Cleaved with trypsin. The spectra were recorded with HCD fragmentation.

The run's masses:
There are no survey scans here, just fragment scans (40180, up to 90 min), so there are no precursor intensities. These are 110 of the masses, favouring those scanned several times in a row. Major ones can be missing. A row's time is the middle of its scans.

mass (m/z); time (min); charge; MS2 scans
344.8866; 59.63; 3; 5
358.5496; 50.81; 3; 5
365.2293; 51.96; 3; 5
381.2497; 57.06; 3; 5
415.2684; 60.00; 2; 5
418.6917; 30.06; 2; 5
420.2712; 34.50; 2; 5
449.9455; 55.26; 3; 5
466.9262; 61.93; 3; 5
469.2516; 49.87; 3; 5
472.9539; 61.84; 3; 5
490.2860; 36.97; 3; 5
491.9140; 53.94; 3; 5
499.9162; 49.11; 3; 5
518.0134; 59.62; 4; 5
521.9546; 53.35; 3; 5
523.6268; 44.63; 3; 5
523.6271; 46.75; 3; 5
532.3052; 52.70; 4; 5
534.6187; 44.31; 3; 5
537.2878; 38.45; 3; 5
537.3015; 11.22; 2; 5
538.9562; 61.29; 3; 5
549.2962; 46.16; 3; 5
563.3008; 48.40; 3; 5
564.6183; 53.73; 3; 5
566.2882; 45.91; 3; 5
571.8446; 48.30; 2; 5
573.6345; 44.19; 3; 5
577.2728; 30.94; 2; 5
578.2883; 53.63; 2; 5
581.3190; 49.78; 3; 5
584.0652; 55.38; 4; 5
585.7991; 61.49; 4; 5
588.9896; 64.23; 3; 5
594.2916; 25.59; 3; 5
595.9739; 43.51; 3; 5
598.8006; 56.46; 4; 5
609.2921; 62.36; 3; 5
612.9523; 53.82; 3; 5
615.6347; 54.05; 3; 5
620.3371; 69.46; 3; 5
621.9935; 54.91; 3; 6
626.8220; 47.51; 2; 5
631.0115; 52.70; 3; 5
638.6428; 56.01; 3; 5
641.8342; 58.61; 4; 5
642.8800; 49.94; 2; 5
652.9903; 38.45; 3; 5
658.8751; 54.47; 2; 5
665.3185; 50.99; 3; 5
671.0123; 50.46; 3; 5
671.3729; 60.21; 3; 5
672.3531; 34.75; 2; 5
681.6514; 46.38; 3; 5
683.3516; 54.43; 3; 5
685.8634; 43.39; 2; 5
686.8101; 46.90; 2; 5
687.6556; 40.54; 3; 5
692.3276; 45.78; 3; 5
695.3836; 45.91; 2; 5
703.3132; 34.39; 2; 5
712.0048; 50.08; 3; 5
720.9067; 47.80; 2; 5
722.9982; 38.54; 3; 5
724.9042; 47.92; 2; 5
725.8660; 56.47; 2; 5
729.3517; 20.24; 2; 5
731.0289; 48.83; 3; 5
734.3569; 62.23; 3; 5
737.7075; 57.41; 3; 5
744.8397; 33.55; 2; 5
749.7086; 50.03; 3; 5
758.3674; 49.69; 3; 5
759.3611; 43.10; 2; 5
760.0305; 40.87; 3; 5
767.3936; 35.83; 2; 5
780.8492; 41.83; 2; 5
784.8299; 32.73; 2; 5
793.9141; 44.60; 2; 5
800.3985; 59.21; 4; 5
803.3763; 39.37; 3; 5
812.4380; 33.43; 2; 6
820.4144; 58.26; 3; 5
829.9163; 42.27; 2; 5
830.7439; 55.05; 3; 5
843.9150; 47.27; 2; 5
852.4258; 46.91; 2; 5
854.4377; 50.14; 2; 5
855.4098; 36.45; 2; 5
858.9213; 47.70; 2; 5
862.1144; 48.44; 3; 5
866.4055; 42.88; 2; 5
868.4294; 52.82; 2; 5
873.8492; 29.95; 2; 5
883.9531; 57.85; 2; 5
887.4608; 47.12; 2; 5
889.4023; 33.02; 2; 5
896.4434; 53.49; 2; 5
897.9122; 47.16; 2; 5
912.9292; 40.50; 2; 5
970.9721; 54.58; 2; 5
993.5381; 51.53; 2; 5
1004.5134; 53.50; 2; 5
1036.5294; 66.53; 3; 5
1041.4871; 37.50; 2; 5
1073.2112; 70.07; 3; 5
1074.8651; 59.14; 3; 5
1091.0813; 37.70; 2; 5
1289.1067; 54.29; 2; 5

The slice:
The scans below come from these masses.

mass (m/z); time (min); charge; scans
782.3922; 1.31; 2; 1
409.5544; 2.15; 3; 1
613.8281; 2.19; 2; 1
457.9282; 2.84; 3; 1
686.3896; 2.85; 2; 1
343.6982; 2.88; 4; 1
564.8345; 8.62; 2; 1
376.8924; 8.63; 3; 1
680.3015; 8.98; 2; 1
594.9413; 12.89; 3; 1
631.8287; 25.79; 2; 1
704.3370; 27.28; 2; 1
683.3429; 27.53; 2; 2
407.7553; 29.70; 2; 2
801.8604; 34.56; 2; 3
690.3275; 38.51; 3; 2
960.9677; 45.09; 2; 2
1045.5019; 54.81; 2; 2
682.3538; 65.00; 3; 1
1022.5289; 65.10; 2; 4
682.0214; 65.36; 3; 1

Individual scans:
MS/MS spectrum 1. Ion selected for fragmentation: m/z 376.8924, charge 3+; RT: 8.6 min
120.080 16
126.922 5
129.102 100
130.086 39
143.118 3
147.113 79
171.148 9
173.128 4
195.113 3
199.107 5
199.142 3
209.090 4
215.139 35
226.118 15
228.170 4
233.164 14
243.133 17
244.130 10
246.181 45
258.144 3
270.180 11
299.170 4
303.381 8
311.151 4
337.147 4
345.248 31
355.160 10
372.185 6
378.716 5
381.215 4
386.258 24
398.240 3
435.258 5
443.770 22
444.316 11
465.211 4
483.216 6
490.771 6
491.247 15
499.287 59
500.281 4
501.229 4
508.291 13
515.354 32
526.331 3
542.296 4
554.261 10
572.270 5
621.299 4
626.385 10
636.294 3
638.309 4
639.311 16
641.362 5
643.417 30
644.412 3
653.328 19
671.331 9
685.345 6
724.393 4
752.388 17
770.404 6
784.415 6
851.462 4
Labelled peaks:
y1-18	129.10
y1	147.11
y9-18(2+)	499.29
y2	246.18
y1-17	130.09
a2	215.14
y5	515.35
y3	345.25
y6	643.42
y7(2+)	386.26
y8(2+)	443.77
b2	243.13
y9(2+)	508.29
y4	444.32
AVV internal	270.18
y6-17	626.39
N[Deamidated]K internal	244.13
VV-28 internal	171.15
b6	685.35
b7	784.42
N[Deamidated]KQ internal	372.19
y8-17(2+)	435.26
QAV internal	299.17
EN[Deamidated]KQ internal	501.23
y2-18	228.17
y3(2+)	173.13
QAVV internal	398.24
VV internal	199.14
Top candidate: IEN[Deamidated]KQAVVVK (prob. 0.99)

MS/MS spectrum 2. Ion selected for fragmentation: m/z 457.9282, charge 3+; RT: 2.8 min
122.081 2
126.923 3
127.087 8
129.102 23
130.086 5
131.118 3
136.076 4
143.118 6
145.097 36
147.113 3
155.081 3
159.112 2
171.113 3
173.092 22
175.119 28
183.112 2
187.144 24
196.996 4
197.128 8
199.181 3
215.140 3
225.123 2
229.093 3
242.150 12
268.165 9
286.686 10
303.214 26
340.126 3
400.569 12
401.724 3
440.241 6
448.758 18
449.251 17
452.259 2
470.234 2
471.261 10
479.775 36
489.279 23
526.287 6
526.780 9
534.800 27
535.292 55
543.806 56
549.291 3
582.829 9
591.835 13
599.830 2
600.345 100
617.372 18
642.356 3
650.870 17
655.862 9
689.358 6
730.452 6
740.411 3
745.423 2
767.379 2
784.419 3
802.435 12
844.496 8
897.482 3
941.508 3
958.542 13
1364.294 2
Labelled peaks:
y10(2+)	600.35
y9(2+)	543.81
a2	145.10
y8(2+)	479.78
y1	175.12
y9-18(2+)	534.80
y2	303.21
TL-28 internal	187.14
y4	489.28
b2	173.09
y5	617.37
y11(2+)	650.87
y8	958.54
y10-17(2+)	591.84
LQ internal	242.15
y10(3+)	400.57
b3-18	268.17
TL-18 internal	197.13
y7	844.50
y6	730.45
b2-18	155.08
y8-17	941.51
NN internal	229.09
y11-17(2+)	642.36
TL internal	215.14
LQNN internal	470.23
Top candidate: ATLQNNLKGEKR (prob. 0.99)

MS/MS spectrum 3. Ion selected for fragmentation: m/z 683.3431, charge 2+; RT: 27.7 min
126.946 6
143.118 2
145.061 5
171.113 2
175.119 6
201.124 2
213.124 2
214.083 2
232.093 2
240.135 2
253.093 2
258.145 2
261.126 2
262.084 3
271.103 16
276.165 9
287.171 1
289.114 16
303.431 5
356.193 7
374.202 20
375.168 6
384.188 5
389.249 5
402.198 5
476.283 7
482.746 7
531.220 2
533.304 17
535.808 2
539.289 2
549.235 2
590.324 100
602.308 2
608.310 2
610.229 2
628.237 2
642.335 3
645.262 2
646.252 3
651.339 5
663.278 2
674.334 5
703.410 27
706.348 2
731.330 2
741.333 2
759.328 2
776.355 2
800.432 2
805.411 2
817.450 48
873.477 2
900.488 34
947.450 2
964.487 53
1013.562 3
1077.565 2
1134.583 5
Labelled peaks:
y6	590.32
y9	964.49
y8	817.45
y9-64	900.49
y7	703.41
a5	374.20
y5	533.30
b4	289.11
b4-18	271.10
y2	276.17
y9(2+)	482.75
y4	476.28
IM[Oxidation]N internal	375.17
y1	175.12
b2	145.06
prec-64(2+)	651.34
y11	1134.58
y3	389.25
b5-18	384.19
prec-18(2+)	674.33
b5	402.20
M[Oxidation]N internal	262.08
b7-17	646.25
SGI-18 internal	240.14
b6-18	531.22
b6	549.24
b8-17	759.33
GI-28 internal	143.12
GI internal	171.11
b3-18	214.08
b8	776.36
y10(2+)	539.29
y8-17	800.43
y12-18(2+)	602.31
SL internal	201.12
b7	663.28
b3	232.09
y10	1077.57
b7-18	645.26
SGI internal	258.15
IM[Oxidation] internal	261.13
Top candidate: SGSGIM[Oxidation]NLGGSLTR (prob. 0.99)

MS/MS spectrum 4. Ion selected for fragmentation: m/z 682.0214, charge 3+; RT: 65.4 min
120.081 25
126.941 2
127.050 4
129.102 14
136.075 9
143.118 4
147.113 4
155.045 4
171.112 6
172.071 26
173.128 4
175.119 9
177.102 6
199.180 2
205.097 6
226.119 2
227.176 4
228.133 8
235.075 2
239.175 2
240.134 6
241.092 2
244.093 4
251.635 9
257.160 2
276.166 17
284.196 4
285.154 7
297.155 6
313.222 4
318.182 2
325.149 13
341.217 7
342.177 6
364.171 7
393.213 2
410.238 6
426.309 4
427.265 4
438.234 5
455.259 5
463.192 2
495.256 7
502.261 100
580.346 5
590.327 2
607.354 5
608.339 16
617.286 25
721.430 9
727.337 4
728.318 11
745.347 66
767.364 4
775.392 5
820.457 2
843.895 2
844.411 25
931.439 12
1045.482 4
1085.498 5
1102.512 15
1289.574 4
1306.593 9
Labelled peaks:
y4	502.26
y6	745.35
b2	172.07
y7	844.41
F immonium	120.08
y5	617.29
y2	276.17
b7-17	608.34
y10	1102.51
b4-17	325.15
y8	931.44
y6-17	728.32
b8-17	721.43
y1	175.12
y12	1306.59
y4(2+)	251.64
NL internal	228.13
b3	285.15
b6-17	495.26
LGLG internal	341.22
y6-18(2+)	364.17
b4	342.18
GF internal	205.10
LG internal	171.11
GF-28 internal	177.10
b5	455.26
b5-17	438.23
b7-18	607.35
LG-28 internal	143.12
b2-17	155.05
y6-18	727.34
a5	427.27
QD internal	244.09
y9	1045.48
LGL internal	284.20
LI internal	227.18
y12-17	1289.57
a3	257.16
LI-28 internal	199.18
IGF internal	318.18
Top candidate: GNLGLGLIGFGNSVQDPETR (prob. 0.99)

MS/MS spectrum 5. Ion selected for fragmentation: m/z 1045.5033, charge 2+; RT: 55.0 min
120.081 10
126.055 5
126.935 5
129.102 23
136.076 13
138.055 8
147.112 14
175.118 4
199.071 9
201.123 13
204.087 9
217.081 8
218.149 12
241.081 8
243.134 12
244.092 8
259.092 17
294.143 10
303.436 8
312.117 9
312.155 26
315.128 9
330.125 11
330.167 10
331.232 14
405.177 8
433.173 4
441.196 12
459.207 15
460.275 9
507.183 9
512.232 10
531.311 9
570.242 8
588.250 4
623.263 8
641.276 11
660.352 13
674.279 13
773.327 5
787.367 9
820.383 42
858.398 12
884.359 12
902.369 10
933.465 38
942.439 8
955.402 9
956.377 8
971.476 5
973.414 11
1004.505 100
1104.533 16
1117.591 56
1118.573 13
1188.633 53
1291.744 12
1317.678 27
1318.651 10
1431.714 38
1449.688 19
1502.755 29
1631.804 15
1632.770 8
Labelled peaks:
y9	1004.51
y10	1117.59
y11	1188.63
y7	820.38
y8	933.47
y13	1431.71
y14	1502.76
y12	1317.68
b3-18	312.16
y1-18	129.10
EE internal	259.09
b4	459.21
y15	1631.80
y1	147.11
y3	331.23
y2-17	201.12
y6	660.35
IE internal	243.13
y2	218.15
b4-18	441.20
b8-18	884.36
b6-18	641.28
b9	973.41
b3	330.17
b8	902.37
y4	460.28
b9-18	955.40
EAN internal	315.13
b2-18	199.07
y5	531.31
b5-18	570.24
b2	217.08
EE-18 internal	241.08
NE internal	244.09
b9-17	956.38
b7	773.33
b5	588.25
Top candidate: ESIEEANEAIALC[Carbamidomethyl]EAELAK (prob. 0.99)

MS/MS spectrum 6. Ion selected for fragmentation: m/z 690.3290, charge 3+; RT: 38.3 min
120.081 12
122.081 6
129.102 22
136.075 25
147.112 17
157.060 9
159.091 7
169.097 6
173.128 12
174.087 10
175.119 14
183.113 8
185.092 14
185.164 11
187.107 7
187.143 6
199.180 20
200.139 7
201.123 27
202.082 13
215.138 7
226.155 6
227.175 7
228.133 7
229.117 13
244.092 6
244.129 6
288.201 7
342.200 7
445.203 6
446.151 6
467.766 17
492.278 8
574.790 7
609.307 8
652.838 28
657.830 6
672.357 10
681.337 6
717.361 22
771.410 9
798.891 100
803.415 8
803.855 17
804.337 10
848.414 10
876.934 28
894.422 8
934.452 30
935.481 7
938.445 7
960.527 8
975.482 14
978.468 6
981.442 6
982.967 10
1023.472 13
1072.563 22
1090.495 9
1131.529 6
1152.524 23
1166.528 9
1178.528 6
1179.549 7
Labelled peaks:
y15(2+)	798.89
y18(2+)	934.45
y13(2+)	652.84
y17(2+)	876.93
Y immonium	136.08
y14(2+)	717.36
y1	175.12
b2	202.08
a2	174.09
y16(2+)	848.41
GVA internal	228.13
y11(2+)	574.79
Top candidate: NSDGVYEGVAIGGDRYPGSR (prob. 0.90)

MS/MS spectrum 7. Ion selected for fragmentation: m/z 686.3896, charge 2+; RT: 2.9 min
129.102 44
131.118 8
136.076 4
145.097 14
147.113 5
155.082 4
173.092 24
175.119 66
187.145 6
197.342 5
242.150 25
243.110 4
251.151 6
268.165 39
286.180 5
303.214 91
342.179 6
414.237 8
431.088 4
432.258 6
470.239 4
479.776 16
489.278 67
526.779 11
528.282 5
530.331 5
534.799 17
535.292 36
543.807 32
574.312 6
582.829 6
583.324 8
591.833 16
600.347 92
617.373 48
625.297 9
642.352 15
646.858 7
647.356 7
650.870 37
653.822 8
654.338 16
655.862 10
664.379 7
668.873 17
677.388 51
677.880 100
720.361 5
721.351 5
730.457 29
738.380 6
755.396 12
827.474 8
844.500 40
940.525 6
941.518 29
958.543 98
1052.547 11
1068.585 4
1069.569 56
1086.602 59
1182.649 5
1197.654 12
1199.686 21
The same neutral mass as scan 2, in a different charge state and at about the same time. Recurring here: scan 2's y5, y6, y7, y8, y8(2+), y9(2+), y10(2+) and y11(2+).
Labelled peaks:
prec-17(2+)	677.88
y8	958.54
y10(2+)	600.35
y2	303.21
y4	489.28
y1	175.12
y9	1086.60
b10	1069.57
prec-18(2+)	677.39
y5	617.37
y7	844.50
b3-18	268.17
y11(2+)	650.87
b10(2+)	535.29
y9(2+)	543.81
y8-17	941.52
y6	730.46
LQ internal	242.15
b2	173.09
y10	1199.69
y9-18(2+)	534.80
y10-17(2+)	591.83
y8(2+)	479.78
y11-17(2+)	642.35
a2	145.10
b11	1197.65
b7	755.40
b10-17(2+)	526.78
b10-17	1052.55
b6-17	625.30
b4	414.24
y7-17	827.47
y3	432.26
b7-17	738.38
b9	940.53
NNL internal	342.18
b3	286.18
y10-17	1182.65
b5	528.28
b2-18	155.08
QN internal	243.11
LQNN internal	470.24
y9-18	1068.59
Top candidate: ATLQNNLKGEKR (prob. 0.99)

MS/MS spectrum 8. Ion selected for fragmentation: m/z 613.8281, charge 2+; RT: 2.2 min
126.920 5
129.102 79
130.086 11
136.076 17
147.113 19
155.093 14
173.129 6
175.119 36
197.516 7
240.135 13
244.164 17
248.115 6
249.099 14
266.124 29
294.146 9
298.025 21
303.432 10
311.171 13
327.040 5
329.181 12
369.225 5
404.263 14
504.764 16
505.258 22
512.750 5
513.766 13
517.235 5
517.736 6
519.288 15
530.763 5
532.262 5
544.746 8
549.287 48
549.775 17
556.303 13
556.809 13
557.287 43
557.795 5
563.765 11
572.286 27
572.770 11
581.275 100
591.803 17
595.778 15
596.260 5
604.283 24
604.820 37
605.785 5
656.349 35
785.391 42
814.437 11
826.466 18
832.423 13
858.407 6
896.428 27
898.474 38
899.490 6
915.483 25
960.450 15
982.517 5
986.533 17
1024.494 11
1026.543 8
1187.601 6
Labelled peaks:
y9(2+)	557.29
y6	785.39
y7	898.47
prec-18(2+)	604.82
y1	175.12
y5	656.35
y8-17(2+)	505.26
y8-18(2+)	504.76
y4	519.29
y3	404.26
y8(2+)	513.77
b3-18	311.17
b3	329.18
y8	1026.54
a2	173.13
Top candidate: LSQLEHDTKR (prob. 0.99)

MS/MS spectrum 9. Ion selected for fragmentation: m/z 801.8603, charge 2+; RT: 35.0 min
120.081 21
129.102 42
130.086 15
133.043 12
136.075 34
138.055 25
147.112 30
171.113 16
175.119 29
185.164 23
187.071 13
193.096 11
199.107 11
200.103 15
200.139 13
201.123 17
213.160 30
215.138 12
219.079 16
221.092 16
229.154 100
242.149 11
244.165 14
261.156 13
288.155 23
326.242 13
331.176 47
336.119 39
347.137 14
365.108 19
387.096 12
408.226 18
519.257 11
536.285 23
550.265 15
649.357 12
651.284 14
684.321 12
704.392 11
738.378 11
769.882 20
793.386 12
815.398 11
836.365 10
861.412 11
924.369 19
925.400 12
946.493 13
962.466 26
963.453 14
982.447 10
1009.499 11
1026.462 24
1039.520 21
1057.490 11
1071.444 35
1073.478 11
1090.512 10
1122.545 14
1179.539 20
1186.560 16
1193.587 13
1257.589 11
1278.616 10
Labelled peaks:
b3	336.12
Y immonium	136.08
y1	175.12
y8-64	962.47
y8	1026.46
b2	221.09
y4	550.27
y7-64	861.41
a2	193.10
y9-64	1090.51
Top candidate: GYDLQTM[Oxidation]EVDLM[Oxidation]R (prob. 0.90)

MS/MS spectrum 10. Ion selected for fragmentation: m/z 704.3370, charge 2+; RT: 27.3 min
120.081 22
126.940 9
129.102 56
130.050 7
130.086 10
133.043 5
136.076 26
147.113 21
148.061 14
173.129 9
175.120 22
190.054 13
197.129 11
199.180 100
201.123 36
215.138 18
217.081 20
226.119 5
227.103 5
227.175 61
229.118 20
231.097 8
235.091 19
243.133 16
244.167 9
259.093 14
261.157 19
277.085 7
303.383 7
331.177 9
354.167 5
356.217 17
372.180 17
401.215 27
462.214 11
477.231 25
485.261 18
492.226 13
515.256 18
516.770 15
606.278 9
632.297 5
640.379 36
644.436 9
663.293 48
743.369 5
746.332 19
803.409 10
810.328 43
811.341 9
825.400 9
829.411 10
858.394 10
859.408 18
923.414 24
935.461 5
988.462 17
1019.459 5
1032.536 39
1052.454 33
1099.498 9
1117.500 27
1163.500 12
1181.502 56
Labelled peaks:
a2	199.18
b2	227.18
y1-18	129.10
y10	1181.50
y6	663.29
y7	810.33
y9	1052.45
y10-64	1117.50
y4	477.23
y8	923.41
y1	147.11
ES internal	217.08
y2	261.16
y7-64	746.33
b4	485.26
LE-28 internal	215.14
LEE internal	372.18
b3	356.22
y9-64	988.46
LE internal	243.13
EE internal	259.09
y10-18	1163.50
y8(2+)	462.21
y1-17	130.09
y5	606.28
EE-28 internal	231.10
LEE-18 internal	354.17
Top candidate: LLEEIM[Oxidation]GESENK (prob. 0.99)

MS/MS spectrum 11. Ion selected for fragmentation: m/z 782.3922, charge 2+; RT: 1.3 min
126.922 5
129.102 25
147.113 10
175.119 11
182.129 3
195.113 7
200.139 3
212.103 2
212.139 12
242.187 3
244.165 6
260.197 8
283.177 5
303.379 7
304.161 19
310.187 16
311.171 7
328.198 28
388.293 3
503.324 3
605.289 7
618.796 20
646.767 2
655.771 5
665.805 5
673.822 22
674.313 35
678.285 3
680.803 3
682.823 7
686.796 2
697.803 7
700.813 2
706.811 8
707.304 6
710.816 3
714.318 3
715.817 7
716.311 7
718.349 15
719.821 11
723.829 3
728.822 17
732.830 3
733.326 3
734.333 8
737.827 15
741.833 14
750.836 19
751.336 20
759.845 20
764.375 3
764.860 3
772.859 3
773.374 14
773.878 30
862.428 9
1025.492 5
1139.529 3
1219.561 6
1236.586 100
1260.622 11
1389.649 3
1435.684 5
Labelled peaks:
y10	1236.59
y11-17(2+)	674.31
prec-17(2+)	773.88
b3	328.20
y11-18(2+)	673.82
y10(2+)	618.80
y2	304.16
b3-18	310.19
y12(2+)	718.35
y1	175.12
b11	1260.62
y7	862.43
y6	734.33
b3-17	311.17
y5	605.29
y11(2+)	682.82
y10-17	1219.56
y8	1025.49
y12	1435.68
y9	1139.53
b2-18	182.13
b2	200.14
PN internal	212.10
Top candidate: KAQPNYKETAEER (prob. 0.99)

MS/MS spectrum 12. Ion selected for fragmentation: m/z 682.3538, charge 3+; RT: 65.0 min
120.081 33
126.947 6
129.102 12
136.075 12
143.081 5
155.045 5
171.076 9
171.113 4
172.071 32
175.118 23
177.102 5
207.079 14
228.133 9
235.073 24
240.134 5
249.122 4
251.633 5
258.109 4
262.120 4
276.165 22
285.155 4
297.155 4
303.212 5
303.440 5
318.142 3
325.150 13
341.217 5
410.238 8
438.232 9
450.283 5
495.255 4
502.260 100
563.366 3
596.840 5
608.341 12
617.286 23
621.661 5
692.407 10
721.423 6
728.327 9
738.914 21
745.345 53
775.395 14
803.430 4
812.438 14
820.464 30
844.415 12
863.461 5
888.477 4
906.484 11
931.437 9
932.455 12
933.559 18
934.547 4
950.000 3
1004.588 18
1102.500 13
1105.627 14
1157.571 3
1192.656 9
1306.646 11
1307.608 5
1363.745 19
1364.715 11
Labelled peaks:
y4	502.26
y6	745.35
F immonium	120.08
b2	172.07
y1	175.12
y5	617.29
y2	276.17
b4-17	325.15
y10	1102.50
y7	844.42
b7-17	608.34
y6-17	728.33
b5-17	438.23
y8	931.44
NL internal	228.13
b8-17	721.42
LGLG internal	341.22
b2-17	155.05
y4(2+)	251.63
LG internal	171.11
b3	285.16
b6-17	495.26
GFG internal	262.12
Top candidate: GNLGLGLIGFGNSVQDPETR selected as M+1 (prob. 0.98)

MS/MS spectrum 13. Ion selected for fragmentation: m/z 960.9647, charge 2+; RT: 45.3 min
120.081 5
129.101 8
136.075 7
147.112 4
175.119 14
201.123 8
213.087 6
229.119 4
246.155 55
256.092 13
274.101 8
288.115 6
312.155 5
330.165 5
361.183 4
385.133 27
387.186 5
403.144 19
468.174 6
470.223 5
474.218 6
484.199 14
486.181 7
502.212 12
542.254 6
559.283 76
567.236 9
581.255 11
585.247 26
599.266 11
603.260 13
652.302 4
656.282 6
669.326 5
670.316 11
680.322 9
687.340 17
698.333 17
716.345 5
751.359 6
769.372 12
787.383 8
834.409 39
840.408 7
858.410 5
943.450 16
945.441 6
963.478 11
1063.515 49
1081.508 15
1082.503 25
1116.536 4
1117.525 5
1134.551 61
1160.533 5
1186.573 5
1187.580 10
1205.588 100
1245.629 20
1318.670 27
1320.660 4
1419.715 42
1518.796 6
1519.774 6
Labelled peaks:
y11	1205.59
y5	559.28
y10	1134.55
y2	246.16
y9	1063.52
y13	1419.72
y7	834.41
b4-18	385.13
y12	1318.67
b6-18	585.25
b4	403.14
y6	687.34
b7-18	698.33
b5-18	484.20
y1	175.12
b6	603.26
b3-18	256.09
b5	502.21
b8-18	769.37
y6-17	670.32
y11-18	1187.58
b3	274.10
VT internal	201.12
b8	787.38
b9-18	840.41
y14	1518.80
a5	474.22
y5-17	542.25
y8-17	945.44
TEV-18 internal	312.16
y10-17	1117.53
GTEV internal	387.19
b7	716.35
F immonium	120.08
b9	858.41
TEV internal	330.17
y6-18	669.33
y10-18	1116.54
y3	361.18
EV internal	229.12
Top candidate: DGTEVTIAATQFQPTDAR (prob. 0.99)

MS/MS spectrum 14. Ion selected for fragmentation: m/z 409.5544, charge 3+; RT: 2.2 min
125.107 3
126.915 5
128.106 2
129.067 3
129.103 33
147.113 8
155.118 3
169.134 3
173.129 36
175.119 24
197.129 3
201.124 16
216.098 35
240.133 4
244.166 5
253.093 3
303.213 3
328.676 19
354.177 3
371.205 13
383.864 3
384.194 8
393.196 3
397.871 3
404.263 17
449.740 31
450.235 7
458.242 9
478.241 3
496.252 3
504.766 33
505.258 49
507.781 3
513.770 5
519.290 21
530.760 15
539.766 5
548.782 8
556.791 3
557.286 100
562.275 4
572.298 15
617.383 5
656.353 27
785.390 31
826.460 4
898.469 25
Same neutral mass as scan 8, in a different charge state and at about the same time. Recurring here: that scan's y1, y3, y4, y5, y6, y7, y8(2+) and y9(2+).
Labelled peaks:
y9(2+)	557.29
y8-17(2+)	505.26
a2	173.13
SQ internal	216.10
y8-18(2+)	504.77
y6	785.39
y7(2+)	449.74
y5	656.35
y7	898.47
y1	175.12
y4	519.29
y5(2+)	328.68
y3	404.26
b2	201.12
y6-18(2+)	384.19
y9-17(2+)	548.78
y8(2+)	513.77
y6(2+)	393.20
y2	303.21
HD internal	253.09
Top candidate: LSQLEHDTKR (prob. 0.99)

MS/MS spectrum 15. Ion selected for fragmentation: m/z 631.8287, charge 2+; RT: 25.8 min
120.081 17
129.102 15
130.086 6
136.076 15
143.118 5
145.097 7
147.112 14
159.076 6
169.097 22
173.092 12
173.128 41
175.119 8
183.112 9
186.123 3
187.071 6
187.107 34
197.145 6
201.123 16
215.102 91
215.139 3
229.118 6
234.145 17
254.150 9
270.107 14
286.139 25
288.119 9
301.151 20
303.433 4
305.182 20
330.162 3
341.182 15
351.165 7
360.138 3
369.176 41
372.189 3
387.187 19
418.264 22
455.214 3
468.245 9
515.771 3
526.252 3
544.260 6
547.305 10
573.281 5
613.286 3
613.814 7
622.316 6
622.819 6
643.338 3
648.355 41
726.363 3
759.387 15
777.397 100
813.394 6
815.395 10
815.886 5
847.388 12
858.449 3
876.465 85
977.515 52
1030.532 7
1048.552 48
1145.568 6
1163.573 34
Labelled peaks:
y7	777.40
b2	215.10
y8	876.47
y9	977.52
y10	1048.55
TV-28 internal	173.13
b4-18	369.18
y6	648.36
a2	187.11
y11	1163.57
b3	286.14
y4	418.26
y3	305.18
b4	387.19
y2	234.15
TV internal	201.12
y1-18	129.10
y7-18	759.39
DAT-18 internal	270.11
y1	147.11
AT internal	173.09
y5	547.31
TV-18 internal	183.11
DAT internal	288.12
b5-18	468.25
AT-28 internal	145.10
y10-18	1030.53
VE internal	229.12
AS internal	159.08
y1-17	130.09
prec-18(2+)	622.82
y11-18	1145.57
DA internal	187.07
y11-18(2+)	573.28
y10-18(2+)	515.77
TVE internal	330.16
y8-18	858.45
ETE internal	360.14
Top candidate: VDATVETELASK (prob. 0.99)

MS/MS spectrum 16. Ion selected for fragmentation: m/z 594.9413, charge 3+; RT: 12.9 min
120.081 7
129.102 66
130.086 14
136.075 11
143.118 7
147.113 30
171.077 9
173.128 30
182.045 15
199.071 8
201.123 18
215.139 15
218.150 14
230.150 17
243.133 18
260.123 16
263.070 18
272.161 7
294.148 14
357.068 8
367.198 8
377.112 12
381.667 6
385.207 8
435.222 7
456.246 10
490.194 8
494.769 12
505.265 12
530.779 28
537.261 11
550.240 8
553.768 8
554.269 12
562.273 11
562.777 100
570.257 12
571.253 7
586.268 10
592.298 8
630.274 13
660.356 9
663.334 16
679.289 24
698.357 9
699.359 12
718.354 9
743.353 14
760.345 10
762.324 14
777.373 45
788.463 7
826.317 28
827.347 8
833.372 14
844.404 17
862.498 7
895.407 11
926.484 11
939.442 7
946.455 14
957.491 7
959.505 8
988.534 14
Labelled peaks:
y1-18	129.10
y1	147.11
y7	826.32
y6	679.29
b7	844.40
b6	743.35
y1-17	130.09
y7-64	762.32
b5	630.27
y5	550.24
y4	435.22
b8	957.49
Top candidate: KQEEDLTLM[Oxidation]EDSNSK (prob. 0.99)
Likely interfering peptide: DM[Oxidation]NLKFEM[Oxidation]K (2+), giving b2 263.07, y2 294.15, b3 377.11, b4 490.19, y4 570.26, y5 698.36

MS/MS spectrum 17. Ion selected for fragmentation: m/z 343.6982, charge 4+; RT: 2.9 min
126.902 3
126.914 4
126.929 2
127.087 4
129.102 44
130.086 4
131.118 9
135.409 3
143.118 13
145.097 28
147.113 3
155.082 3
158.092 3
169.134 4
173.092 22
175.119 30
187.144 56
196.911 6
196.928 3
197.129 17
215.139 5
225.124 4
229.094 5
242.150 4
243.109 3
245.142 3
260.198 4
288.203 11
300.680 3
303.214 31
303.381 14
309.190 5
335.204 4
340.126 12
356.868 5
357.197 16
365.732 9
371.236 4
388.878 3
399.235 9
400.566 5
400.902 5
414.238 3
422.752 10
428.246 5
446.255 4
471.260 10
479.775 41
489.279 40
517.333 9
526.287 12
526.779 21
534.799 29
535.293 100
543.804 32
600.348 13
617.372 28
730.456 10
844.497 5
Same neutral mass as scan 2, in a different charge state and at about the same time. The peaks in common include scan 2's y4, y5, y6, y7, y8(2+), y9(2+), y10(2+) and y10(3+).
Labelled peaks:
TL-28 internal	187.14
y8(2+)	479.78
y4	489.28
y9(2+)	543.80
y2	303.21
y1	175.12
y9-18(2+)	534.80
a2	145.10
y5	617.37
b2	173.09
TL-18 internal	197.13
y10(2+)	600.35
y7(2+)	422.75
y6	730.46
y6(2+)	365.73
NN internal	229.09
y10(3+) 13C	400.90
y5(2+)	309.19
TL internal	215.14
y10(3+)	400.57
y7	844.50
LQ internal	242.15
b4	414.24
y5-17(2+)	300.68
y4(2+)	245.14
b2-18	155.08
QN internal	243.11
y1-17	158.09
Top candidate: ATLQNNLKGEKR (prob. 0.99)

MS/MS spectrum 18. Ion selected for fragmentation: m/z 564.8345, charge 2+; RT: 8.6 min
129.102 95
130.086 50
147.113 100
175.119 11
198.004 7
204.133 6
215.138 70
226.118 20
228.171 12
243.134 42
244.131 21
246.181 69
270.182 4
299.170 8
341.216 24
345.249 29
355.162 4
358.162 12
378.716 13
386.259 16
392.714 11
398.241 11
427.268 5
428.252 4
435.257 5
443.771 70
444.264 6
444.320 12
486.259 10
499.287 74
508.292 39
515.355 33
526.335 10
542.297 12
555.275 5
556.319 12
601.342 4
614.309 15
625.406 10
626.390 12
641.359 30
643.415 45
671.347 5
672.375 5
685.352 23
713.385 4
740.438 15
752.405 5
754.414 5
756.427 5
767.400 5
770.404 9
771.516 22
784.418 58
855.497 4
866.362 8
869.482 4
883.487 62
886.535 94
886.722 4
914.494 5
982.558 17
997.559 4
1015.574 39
Same neutral mass as scan 1, in a different charge state and at about the same time. The peaks in common include that scan's y2, y3, y4, y5, y6, y7(2+), y8(2+) and y9(2+).
Labelled peaks:
y1	147.11
y1-18	129.10
y8	886.54
y9-18(2+)	499.29
y8(2+)	443.77
a2	215.14
y2	246.18
b8	883.49
b7	784.42
y1-17	130.09
y6	643.42
b2	243.13
y9	1015.57
y9(2+)	508.29
y5	515.36
y3	345.25
b6	685.35
y7	771.52
N[Deamidated]K internal	244.13
b9	982.56
y7(2+)	386.26
b5	614.31
prec-17(2+)	556.32
y6-17	626.39
y4	444.32
y2-18	228.17
b3	358.16
b7(2+)	392.71
QAVV internal	398.24
b4	486.26
QAV internal	299.17
y8-17(2+)	435.26
b7-17	767.40
a7	756.43
KQAV internal	427.27
AVV internal	270.18
a8	855.50
y9-18	997.56
Top candidate: IEN[Deamidated]KQAVVVK (prob. 0.99)

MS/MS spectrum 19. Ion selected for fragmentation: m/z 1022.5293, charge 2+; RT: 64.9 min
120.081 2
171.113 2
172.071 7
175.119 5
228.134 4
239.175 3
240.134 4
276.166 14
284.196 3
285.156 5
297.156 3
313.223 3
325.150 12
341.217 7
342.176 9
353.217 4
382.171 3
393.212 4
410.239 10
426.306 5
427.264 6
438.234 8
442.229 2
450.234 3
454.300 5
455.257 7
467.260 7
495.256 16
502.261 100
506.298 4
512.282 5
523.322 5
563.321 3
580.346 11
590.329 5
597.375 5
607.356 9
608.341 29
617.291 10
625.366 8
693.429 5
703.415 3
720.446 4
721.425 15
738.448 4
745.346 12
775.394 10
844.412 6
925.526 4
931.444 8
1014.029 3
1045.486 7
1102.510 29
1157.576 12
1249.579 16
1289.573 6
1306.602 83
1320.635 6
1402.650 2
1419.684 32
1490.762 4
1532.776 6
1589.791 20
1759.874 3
Same neutral mass as scan 4, at another charge and at about the same time. The peaks in common include that scan's y4, y5, y6, y7, y8, y9, y10 and y12.
Labelled peaks:
y4	502.26
y12	1306.60
y13	1419.68
y10	1102.51
b7-17	608.34
y15	1589.79
b6-17	495.26
y11	1249.58
b8-17	721.43
y2	276.17
y6	745.35
b4-17	325.15
y5	617.29
b4	342.18
b7-18	607.36
b5-17	438.23
y8	931.44
b7	625.37
b5	455.26
y9	1045.49
LGLG internal	341.22
b2	172.07
a5	427.26
y14	1532.78
y12-17	1289.57
y7	844.41
y1	175.12
b3	285.16
a7	597.38
b6	512.28
NL internal	228.13
b8-18	720.45
b8	738.45
LGL internal	284.20
LG internal	171.11
y13-17	1402.65
F immonium	120.08
Top candidate: GNLGLGLIGFGNSVQDPETR (prob. 0.98)

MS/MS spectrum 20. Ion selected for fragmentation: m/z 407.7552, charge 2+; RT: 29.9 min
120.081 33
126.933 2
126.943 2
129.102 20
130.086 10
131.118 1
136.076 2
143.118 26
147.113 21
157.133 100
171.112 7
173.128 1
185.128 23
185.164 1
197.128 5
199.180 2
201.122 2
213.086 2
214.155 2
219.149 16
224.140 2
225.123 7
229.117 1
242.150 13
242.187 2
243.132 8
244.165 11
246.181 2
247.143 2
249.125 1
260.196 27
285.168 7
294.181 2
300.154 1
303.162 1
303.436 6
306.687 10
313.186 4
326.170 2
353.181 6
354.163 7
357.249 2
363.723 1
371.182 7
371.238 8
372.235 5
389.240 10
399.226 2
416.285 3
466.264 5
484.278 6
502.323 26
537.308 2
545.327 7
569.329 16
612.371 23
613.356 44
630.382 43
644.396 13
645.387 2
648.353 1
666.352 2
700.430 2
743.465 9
Labelled peaks:
a2	157.13
y5-17	613.36
y5	630.38
y2	260.20
y4	502.32
b2	185.13
y5-18	612.37
y1	147.11
y1-18	129.10
LQ internal	242.15
y3	389.24
y1-17	130.09
y5-18(2+)	306.69
y6	743.47
LE internal	243.13
LE-18 internal	225.12
LQLE internal	484.28
y6(2+)	372.24
b3	313.19
LQ-28 internal	214.16
y2-18	242.19
y6-17(2+)	363.72
Top candidate: ALQLELK (prob. 0.90)

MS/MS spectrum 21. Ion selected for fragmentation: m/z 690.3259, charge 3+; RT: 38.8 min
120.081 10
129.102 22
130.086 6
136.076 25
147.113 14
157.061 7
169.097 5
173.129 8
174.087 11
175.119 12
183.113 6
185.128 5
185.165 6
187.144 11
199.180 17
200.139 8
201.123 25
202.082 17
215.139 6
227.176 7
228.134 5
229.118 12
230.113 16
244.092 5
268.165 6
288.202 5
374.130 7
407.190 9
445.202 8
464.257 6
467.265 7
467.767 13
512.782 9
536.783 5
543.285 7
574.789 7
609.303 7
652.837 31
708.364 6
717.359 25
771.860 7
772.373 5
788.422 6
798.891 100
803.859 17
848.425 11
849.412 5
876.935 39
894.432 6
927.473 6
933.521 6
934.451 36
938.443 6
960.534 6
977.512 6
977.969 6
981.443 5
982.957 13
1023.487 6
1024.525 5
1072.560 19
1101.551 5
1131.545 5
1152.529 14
The same precursor as scan 6 and at about the same time. Shared peaks include that scan's y1, y11(2+), y13(2+), y14(2+), y15(2+), y16(2+), y17(2+) and y18(2+).
Labelled peaks:
y15(2+)	798.89
y17(2+)	876.94
y18(2+)	934.45
y13(2+)	652.84
Y immonium	136.08
y14(2+)	717.36
b2	202.08
y1	175.12
y16(2+)	848.43
a2	174.09
y11(2+)	574.79
b4	374.13
y19(2+)	977.97
y11-17	1131.55
GVA internal	228.13
AI internal	185.13
Top candidate: NSDGVYEGVAIGGDRYPGSR (prob. 0.90)

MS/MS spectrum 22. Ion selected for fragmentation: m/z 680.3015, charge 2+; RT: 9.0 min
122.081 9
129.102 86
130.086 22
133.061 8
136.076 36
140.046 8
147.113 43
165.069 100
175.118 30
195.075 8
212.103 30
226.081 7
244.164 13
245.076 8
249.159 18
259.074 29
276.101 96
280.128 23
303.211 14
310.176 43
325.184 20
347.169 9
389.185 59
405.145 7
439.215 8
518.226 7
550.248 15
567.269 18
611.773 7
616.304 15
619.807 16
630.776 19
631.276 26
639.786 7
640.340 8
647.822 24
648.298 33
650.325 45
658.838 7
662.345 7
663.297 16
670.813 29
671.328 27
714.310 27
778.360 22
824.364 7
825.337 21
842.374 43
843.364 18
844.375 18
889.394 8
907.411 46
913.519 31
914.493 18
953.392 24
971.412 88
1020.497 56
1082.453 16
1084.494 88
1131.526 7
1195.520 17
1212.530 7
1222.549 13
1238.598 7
Labelled peaks:
b2	276.10
y7	971.41
y8	1084.49
y1-18	129.10
b3	389.19
y8-64	1020.50
y7-64	907.41
y6	842.37
y2	310.18
y1	147.11
Y immonium	136.08
prec-64(2+)	648.30
b2-64	212.10
b2-17	259.07
y5	714.31
y7-18	953.39
y1-17	130.09
y6-17	825.34
b3-64	325.18
y4	567.27
y9-17	1195.52
y4-17	550.25
y3	439.22
b4	518.23
EQM[Oxidation] internal	405.15
y6-18	824.36
Top candidate: M[Oxidation]QLEQM[Oxidation]QEYK (prob. 0.99)

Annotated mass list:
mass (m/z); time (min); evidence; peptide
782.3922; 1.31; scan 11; KAQPNYKETAEER
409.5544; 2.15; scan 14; LSQLEHDTKR
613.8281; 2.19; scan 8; LSQLEHDTKR
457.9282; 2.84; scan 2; ATLQNNLKGEKR
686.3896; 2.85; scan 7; ATLQNNLKGEKR
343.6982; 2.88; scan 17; ATLQNNLKGEKR
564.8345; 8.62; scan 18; IEN[Deamidated]KQAVVVK
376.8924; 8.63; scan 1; IEN[Deamidated]KQAVVVK
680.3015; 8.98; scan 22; M[Oxidation]QLEQM[Oxidation]QEYK
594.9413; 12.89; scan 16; KQEEDLTLM[Oxidation]EDSNSK
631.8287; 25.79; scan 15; VDATVETELASK
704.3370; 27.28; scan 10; LLEEIM[Oxidation]GESENK
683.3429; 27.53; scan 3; SGSGIM[Oxidation]NLGGSLTR
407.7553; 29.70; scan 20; ALQLELK
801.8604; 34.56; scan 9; GYDLQTM[Oxidation]EVDLM[Oxidation]R
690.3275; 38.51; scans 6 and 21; NSDGVYEGVAIGGDRYPGSR
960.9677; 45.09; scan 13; DGTEVTIAATQFQPTDAR
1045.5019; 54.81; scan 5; ESIEEANEAIALC[Carbamidomethyl]EAELAK
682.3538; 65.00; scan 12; GNLGLGLIGFGNSVQDPETR selected as M+1
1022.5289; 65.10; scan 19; GNLGLGLIGFGNSVQDPETR
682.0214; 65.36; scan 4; GNLGLGLIGFGNSVQDPETR